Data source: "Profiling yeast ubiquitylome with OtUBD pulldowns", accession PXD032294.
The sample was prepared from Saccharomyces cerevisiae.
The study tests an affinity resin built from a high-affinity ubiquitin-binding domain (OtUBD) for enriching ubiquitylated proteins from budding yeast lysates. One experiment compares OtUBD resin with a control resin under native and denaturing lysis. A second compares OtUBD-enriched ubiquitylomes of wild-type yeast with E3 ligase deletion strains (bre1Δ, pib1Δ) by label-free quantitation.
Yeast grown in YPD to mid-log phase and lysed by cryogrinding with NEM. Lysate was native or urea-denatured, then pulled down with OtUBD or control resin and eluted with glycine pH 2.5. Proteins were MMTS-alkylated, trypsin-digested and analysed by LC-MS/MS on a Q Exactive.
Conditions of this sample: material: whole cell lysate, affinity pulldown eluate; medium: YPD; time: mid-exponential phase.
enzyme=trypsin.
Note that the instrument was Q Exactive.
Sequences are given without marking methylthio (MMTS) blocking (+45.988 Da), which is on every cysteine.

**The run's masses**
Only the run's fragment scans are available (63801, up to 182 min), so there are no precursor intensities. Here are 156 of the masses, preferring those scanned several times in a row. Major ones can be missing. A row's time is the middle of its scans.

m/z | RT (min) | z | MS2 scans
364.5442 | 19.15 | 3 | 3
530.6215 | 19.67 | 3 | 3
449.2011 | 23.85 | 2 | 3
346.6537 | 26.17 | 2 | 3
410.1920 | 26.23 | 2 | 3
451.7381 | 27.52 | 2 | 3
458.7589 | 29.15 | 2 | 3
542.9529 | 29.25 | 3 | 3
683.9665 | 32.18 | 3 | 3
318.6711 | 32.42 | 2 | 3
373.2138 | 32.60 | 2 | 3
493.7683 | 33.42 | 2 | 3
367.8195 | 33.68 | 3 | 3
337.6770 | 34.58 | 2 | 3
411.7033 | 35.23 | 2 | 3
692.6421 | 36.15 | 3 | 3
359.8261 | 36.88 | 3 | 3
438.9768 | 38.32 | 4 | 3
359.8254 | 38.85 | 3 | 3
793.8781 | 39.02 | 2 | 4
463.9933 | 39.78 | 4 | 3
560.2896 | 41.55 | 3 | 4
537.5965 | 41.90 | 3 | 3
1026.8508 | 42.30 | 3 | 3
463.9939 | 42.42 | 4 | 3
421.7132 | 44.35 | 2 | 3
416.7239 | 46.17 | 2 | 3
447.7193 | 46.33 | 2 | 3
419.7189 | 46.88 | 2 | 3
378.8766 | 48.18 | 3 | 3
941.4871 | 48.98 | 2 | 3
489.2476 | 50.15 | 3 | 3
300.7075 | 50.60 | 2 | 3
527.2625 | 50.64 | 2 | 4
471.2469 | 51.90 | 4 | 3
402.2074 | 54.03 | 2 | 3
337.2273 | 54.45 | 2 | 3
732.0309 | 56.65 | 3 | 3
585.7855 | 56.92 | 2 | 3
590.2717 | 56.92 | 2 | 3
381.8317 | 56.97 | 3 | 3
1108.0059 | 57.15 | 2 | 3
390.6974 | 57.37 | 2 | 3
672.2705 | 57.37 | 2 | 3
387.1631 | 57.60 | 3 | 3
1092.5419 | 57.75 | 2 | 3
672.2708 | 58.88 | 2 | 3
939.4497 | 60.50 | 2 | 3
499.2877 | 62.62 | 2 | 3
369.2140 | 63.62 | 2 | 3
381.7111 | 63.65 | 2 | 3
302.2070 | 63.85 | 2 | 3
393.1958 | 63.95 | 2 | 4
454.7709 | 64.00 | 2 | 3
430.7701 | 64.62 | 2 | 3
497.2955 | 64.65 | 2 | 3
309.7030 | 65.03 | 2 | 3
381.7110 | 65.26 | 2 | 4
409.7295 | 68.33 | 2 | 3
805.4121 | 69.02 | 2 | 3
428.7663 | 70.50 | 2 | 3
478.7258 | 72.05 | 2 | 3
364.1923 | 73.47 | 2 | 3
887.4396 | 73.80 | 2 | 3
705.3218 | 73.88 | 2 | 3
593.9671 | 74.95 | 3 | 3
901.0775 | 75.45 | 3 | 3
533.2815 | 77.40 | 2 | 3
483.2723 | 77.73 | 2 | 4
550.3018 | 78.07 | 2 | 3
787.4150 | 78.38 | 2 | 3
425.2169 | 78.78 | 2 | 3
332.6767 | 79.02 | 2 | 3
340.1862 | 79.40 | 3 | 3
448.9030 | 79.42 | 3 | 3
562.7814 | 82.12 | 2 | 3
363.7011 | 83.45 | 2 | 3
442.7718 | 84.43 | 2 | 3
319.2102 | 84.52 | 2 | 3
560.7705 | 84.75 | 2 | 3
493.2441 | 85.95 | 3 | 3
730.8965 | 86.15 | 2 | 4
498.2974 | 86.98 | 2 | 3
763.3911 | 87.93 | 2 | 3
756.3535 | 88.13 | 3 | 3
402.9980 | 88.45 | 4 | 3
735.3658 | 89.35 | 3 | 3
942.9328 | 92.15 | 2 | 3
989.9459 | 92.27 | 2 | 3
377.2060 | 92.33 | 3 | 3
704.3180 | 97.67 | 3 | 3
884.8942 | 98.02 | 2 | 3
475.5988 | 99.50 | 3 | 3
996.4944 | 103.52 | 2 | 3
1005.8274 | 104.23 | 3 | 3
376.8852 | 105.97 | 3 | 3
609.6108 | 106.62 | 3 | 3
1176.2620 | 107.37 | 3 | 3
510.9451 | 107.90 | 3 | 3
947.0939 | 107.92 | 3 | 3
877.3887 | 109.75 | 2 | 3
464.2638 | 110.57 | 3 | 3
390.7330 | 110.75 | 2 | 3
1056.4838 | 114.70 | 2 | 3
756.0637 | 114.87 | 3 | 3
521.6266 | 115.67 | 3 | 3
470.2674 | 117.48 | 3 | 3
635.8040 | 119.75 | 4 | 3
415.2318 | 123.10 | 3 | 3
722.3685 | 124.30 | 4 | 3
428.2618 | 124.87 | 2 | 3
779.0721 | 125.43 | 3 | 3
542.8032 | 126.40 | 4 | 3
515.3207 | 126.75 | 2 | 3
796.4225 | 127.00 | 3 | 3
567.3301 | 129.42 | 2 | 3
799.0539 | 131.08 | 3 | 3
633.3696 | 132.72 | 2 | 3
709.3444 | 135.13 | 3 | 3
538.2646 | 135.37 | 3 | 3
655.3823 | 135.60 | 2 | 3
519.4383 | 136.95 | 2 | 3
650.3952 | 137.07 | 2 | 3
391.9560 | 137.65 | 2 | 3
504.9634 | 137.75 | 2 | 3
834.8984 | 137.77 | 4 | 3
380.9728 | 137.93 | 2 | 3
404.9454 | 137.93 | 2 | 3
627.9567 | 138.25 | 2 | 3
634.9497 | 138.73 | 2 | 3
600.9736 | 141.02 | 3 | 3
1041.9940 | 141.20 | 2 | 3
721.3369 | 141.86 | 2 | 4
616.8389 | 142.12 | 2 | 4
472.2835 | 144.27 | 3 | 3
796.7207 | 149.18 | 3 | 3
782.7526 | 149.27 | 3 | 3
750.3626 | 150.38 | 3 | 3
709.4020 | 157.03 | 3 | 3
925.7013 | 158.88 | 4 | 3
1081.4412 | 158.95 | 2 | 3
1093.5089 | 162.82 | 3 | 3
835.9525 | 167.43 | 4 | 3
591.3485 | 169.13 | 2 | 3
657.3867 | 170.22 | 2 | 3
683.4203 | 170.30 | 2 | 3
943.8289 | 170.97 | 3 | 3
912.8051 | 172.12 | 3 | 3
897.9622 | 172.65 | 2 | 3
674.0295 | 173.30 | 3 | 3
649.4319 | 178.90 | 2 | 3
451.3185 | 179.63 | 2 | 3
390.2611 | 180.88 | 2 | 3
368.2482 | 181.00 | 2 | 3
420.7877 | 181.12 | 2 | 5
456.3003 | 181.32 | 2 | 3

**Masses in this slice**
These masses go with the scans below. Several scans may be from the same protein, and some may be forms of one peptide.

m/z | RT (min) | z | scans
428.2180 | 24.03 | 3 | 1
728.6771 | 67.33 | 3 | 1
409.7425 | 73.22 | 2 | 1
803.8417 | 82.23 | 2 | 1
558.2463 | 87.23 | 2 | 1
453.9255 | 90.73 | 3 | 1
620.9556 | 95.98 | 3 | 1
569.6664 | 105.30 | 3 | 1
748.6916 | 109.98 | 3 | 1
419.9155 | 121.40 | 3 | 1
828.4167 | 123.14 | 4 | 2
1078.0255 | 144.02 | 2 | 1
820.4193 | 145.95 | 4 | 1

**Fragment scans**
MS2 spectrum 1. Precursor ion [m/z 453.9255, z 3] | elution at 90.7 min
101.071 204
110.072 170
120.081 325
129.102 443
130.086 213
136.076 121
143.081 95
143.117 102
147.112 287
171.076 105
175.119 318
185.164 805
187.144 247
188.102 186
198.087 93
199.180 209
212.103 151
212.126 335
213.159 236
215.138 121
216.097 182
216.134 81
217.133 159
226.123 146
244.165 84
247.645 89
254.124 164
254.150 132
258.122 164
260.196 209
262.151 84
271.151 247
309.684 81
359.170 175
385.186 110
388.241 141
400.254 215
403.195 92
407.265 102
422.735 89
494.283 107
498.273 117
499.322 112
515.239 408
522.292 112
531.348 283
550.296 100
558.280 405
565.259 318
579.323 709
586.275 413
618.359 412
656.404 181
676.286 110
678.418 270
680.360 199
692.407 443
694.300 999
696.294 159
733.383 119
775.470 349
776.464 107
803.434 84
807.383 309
Fragment ions: 129.102 y1-H2O | 618.359 y5 | 120.081 immonium F | 147.112 y1 | 400.254 b4 | 130.086 y1-NH3 | 260.196 y2 | 101.071 immonium Q | 733.383 y6 | 499.322 b5 | 407.265 y3 | 216.134 b2 | 309.684 y5++
Peptide candidates:
#1 SKLAVQDPNFLK (firm, 99%)
Probably mixed in: NRPM(ox)APFGTIIK, charge 3, m/z 454.25; its peaks: 271.151 b2 | 515.239 b4 | 531.348 y5 | 586.275 b5 | 678.418 y6 | 775.470 y7

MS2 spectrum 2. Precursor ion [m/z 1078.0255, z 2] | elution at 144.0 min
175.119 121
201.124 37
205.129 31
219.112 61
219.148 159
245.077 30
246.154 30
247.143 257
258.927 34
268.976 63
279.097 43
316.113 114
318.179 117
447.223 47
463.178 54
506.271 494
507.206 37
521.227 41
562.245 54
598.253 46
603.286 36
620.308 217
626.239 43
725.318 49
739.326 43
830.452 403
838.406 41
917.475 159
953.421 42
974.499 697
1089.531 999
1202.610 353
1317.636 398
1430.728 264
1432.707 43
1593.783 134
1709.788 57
Fragment ions: no ion series assigned
Peptide candidates: no peptide assigned

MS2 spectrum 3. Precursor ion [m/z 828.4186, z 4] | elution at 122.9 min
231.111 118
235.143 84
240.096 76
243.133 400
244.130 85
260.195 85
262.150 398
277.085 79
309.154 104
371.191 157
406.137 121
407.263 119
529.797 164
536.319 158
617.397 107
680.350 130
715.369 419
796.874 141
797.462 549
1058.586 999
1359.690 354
Fragment ions: 1058.586 y9 | 797.462 y14++ | 243.133 b2 | 529.797 y9++ | 536.319 int PPNVK | 371.191 b3 | 407.263 y3 | 617.397 y5 | 309.154 int PPN | 260.195 y2 | 244.130 int DK | 277.085 int M(ox)E
Peptide candidates:
#1 IEQFM(ox)EEM(ox)YQDKLPPNVKPNETPIFLK (good, 90%)

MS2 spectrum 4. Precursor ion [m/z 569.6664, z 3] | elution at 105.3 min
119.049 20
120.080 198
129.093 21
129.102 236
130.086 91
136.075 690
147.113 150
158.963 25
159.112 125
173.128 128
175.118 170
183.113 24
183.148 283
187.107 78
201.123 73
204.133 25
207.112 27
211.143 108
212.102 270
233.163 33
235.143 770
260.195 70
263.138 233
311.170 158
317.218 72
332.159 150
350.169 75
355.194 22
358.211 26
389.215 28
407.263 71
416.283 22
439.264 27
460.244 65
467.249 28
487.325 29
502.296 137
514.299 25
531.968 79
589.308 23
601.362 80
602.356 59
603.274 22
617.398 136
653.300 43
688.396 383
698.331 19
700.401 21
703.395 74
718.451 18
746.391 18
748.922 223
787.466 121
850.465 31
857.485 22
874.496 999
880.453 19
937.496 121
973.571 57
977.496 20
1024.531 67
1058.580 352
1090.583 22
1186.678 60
Against scan 3, the neutral mass is about 1603.67 Da lighter. The peaks in common include scan 3's y2, y3, y5 and y9.
Fragment ions: 1058.580 y9 | 183.148 a2 | 129.102 y1-H2O | 748.922 y13++ | 120.080 immonium F | 311.170 int PNV | 147.113 y1 | 617.398 y5 | 211.143 b2 | 130.086 y1-NH3 | 531.968 y14+++ | 407.263 y3 | 260.195 y2 | 1186.678 y10 | 439.264 int PNVK | 358.211 int PIF | 204.133 y3++ | 1090.583 b10 | 700.401 y12++ | 718.451 y6
Peptide candidates:
#1 LPPNVKPNETPIFLK (firm, 99%)

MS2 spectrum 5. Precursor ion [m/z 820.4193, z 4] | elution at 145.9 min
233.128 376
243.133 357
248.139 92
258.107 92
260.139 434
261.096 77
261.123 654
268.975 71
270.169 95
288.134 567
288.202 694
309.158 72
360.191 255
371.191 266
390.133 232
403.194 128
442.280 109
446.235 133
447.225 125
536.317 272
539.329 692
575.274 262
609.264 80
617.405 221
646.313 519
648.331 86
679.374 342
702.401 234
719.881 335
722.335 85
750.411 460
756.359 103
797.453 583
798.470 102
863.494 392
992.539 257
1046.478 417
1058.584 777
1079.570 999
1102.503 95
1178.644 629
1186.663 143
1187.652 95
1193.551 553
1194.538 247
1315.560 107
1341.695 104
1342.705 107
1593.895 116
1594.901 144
Against scan 3, the neutral mass is about 32.00 Da lighter. Recurring here: scan 3's b2, b3, y5, y9 and y14++.
Fragment ions: 1058.584 y9 | 797.453 y14++ | 243.133 b2 | 371.191 b3 | 617.405 y5 | 1594.901 y14 isotope | 1593.895 y14
Peptide candidates:
#1 IEQFMEEMYQDKLPPNVKPNETPIFLK (tentative, 60%)

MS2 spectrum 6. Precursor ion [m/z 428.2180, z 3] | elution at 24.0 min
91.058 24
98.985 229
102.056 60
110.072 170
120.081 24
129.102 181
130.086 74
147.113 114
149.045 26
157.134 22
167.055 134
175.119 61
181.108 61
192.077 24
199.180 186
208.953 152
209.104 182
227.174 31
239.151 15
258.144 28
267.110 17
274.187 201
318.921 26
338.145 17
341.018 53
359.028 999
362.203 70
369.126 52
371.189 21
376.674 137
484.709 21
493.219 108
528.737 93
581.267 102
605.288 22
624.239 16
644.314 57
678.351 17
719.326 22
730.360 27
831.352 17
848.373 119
Fragment ions: 199.180 a2 | 129.102 y1-H2O | 110.072 immonium H | 848.373 y7 | 147.113 y1 | 493.219 y8++ | 528.737 y9++ | 130.086 y1-NH3 | 362.203 y3 | 102.056 immonium E | 227.174 b2 | 258.144 y2-NH3 | 719.326 y6 | 605.288 y5 | 484.709 y8-NH3++ | 678.351 b6 | 831.352 y7-NH3 | 338.145 int AHE
Peptide candidates:
#1 LLAHENNESQK (firm, 99%)

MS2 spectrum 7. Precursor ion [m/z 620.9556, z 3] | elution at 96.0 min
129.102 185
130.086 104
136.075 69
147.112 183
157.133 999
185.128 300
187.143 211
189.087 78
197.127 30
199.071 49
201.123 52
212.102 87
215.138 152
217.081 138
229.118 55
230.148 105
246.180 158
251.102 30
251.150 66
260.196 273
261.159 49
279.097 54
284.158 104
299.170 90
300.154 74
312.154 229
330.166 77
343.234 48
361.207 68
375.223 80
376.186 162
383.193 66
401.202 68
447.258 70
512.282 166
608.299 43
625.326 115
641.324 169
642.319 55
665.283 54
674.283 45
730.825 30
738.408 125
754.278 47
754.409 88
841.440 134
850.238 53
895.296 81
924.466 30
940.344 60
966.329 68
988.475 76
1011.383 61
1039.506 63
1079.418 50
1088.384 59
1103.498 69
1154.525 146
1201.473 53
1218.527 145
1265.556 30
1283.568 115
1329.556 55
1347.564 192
Fragment ions: 157.133 a2 | 185.128 b2 | 260.196 y2 | 312.154 int LDT-H2O | 187.143 int TI-CO | 1347.564 y11 | 129.102 y1-H2O | 147.112 y1 | 641.324 y5 | 512.282 y4 | 215.138 int TI | 1154.525 y10-CH4SO | 1218.527 y10 | 217.081 int DT | 841.440 y7 | 1283.568 y11-CH4SO | 130.086 y1-NH3 | 754.409 y6 | 375.223 y3 | 189.087 int DT-CO | 330.166 int LDT | 988.475 y8 | 300.154 b3 | 1103.498 y9 | 401.202 b4 | 383.193 b4-H2O | 1039.506 y9-CH4SO | 229.118 int LD | 1329.556 y11-H2O | 665.283 y11-H2O++ | 201.123 int SI | 199.071 int DT-H2O | 674.283 y11++ | 197.127 int TI-H2O | 730.825 y12++
Peptide candidates:
#1 ALDTIEDDM(ox)SIEHDLK (firm, 99%)

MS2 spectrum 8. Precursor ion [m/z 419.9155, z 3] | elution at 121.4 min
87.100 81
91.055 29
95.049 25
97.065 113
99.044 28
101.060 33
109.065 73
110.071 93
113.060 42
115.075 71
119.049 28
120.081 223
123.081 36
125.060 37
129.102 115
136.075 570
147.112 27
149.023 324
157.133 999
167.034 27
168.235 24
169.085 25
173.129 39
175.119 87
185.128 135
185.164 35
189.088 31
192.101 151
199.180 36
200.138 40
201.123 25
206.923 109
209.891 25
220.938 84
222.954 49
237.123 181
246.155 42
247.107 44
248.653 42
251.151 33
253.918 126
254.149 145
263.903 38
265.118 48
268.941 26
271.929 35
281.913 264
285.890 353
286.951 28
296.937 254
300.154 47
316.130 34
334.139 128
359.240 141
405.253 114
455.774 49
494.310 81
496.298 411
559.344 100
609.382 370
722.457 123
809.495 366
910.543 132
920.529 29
Fragment ions: 157.133 a2 | 136.075 immonium Y | 496.298 y4 | 609.382 y5 | 809.495 y7 | 237.123 int YT-CO | 359.240 y3 | 185.128 b2 | 910.543 y8 | 405.253 y7++ | 110.071 immonium H | 175.119 y1 | 455.774 y8++ | 265.118 int YT | 247.107 int YT-H2O | 248.653 y4++ | 246.155 y2 | 173.129 int SL-CO | 251.151 int LH | 189.088 int TS | 201.123 int SL
Peptide candidates:
#1 AIYTSLLHLAR (firm, 99%)

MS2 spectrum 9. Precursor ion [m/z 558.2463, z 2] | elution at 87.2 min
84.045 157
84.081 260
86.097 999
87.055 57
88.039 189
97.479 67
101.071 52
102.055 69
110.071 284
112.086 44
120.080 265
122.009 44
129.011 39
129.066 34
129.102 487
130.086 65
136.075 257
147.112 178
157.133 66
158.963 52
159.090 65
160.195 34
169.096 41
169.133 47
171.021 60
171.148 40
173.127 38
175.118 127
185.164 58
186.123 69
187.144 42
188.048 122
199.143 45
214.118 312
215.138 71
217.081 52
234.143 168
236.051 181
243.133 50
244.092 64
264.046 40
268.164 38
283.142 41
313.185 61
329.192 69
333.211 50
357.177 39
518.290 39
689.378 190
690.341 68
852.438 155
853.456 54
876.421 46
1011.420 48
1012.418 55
Fragment ions: 86.097 immonium L/I | 129.102 y1-H2O | 84.081 immonium K-NH3 | 136.075 immonium Y | 689.378 y6 | 236.051 a2 | 147.112 y1 | 234.143 y2 | 84.045 immonium E-H2O | 852.438 y7 | 215.138 y4-NH3++ | 102.055 immonium E | 130.086 y1-NH3 | 87.055 a1 | 333.211 y3 | 264.046 b2 | 357.177 int NEL
Peptide candidates:
#1 NCYNELVSK (firm, 99%)

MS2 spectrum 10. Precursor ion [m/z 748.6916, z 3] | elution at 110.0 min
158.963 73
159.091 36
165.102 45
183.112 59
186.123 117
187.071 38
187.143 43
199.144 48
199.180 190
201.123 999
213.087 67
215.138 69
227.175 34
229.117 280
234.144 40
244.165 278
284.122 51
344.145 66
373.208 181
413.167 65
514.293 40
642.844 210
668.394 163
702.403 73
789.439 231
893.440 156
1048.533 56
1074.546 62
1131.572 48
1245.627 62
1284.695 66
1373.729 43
Fragment ions: 201.123 a2 | 229.117 b2 | 789.439 y7 | 893.440 y16++ | 702.403 y6 | 213.087 int DP | 344.145 b3 | 413.167 int PDAE | 1245.627 y11 | 284.122 int PDA | 1131.572 y10 | 1373.729 y12 | 187.071 int DA
Peptide candidates:
#1 DLDDPDAEKNDNLSLEEALK (good, 90%)

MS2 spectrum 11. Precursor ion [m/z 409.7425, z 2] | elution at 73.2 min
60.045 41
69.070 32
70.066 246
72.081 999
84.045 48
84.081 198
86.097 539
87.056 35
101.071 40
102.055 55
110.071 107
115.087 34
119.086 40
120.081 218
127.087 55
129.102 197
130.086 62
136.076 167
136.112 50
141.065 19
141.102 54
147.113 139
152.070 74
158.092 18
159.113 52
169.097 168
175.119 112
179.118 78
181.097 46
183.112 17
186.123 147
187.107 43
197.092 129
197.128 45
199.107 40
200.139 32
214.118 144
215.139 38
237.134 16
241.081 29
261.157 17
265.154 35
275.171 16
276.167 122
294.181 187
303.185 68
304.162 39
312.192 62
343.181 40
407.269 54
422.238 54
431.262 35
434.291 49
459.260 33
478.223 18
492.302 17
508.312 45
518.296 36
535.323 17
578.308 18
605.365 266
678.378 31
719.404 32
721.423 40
Fragment ions: 72.081 immonium V | 86.097 immonium L/I | 605.365 y5 | 70.066 immonium P | 120.081 immonium F | 84.081 immonium K-NH3 | 129.102 y1-H2O | 294.181 y2 | 186.123 a2 | 214.118 b2 | 147.113 y1 | 197.092 b2-NH3 | 303.185 y5++ | 312.192 int PTL | 130.086 y1-NH3 | 407.269 y3 | 181.097 int PT-H2O | 508.312 y4 | 197.128 int TL-H2O | 199.107 int PT | 215.139 int TL | 87.056 immonium N | 459.260 int PTLF | 719.404 y6
Peptide candidates:
#1 VNPTLFK (firm, 99%)

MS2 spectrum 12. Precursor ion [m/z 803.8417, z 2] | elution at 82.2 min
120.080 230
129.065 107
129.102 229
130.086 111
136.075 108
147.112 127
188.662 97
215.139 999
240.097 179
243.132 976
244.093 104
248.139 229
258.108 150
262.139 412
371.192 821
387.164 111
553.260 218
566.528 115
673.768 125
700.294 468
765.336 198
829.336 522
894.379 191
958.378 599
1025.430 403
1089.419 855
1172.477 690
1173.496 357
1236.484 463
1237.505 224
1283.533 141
Fragment ions: 215.139 a2 | 243.132 b2 | 1089.419 y8 | 371.192 b3 | 958.378 y7 | 829.336 y6 | 700.294 y5 | 1236.484 y9 | 262.139 y2 | 120.080 immonium F | 129.102 y1-H2O | 553.260 y4 | 765.336 y6-CH4SO | 894.379 y7-CH4SO | 240.097 int EQ-H2O | 258.108 int EQ | 147.112 y1 | 673.768 y10-H2O++ | 130.086 y1-NH3 | 136.075 immonium Y | 244.093 int QD
Peptide candidates:
#1 IEQFMEEM(ox)YQDK (firm, 99%)

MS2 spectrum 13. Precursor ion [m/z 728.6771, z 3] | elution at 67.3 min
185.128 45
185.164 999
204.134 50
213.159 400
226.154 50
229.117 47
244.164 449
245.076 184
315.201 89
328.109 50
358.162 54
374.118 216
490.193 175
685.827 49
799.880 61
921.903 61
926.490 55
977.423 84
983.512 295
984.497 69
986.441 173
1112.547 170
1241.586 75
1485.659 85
Fragment ions: 185.164 a2 | 244.164 y2 | 213.159 b2 | 983.512 y9 | 374.118 int EDE | 245.076 int ED | 986.441 y17++ | 1112.547 y10 | 315.201 y3 | 1485.659 y13 | 977.423 y17-H2O++ | 1241.586 y11 | 799.880 y14++ | 921.903 y16++ | 926.490 y8 | 358.162 int DEI | 226.154 y2-H2O | 685.827 y12++ | 229.117 int VE
Peptide candidates:
#1 LVEDEIDEEEGPQKEEAPK (firm, 99%)

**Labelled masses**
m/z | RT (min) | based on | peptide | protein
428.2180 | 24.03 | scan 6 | LLAHENNESQK | PDS5
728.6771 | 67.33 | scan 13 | LVEDEIDEEEGPQKEEAPK | PDS5
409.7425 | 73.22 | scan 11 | VNPTLFK | PDS5
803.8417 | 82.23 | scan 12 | IEQFMEEM(ox)YQDK | ERG9
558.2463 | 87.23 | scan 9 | NCYNELVSK | PDS5
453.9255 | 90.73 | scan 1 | SKLAVQDPNFLK | ERG9
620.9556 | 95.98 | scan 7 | ALDTIEDDM(ox)SIEHDLK | ERG9
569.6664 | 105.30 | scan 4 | LPPNVKPNETPIFLK | ERG9
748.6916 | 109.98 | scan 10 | DLDDPDAEKNDNLSLEEALK | PDS5
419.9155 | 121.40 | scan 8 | AIYTSLLHLAR | PDS5
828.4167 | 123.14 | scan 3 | IEQFM(ox)EEM(ox)YQDKLPPNVKPNETPIFLK | ERG9
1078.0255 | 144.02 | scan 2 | not assigned | -
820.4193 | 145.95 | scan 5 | IEQFMEEMYQDKLPPNVKPNETPIFLK (uncertain) | ERG9, if the peptide is right

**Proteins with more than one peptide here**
- Scans 1, 3, 4, 7 and 12: 5 peptides of Squalene synthase ERG9 (ERG9, P29704). These scans cover residues 77-92, 354-365 and 373-399 of its 444 residues. Scan 5 may belong here too.
- Scans 6, 8, 9, 10, 11 and 13: 6 peptides of Sister chromatid cohesion protein PDS5 (PDS5, Q04264). These scans cover residues 398-408, 598-606, 678-684, 696-715, 1084-1102 and 1198-1208 of its 1277 residues.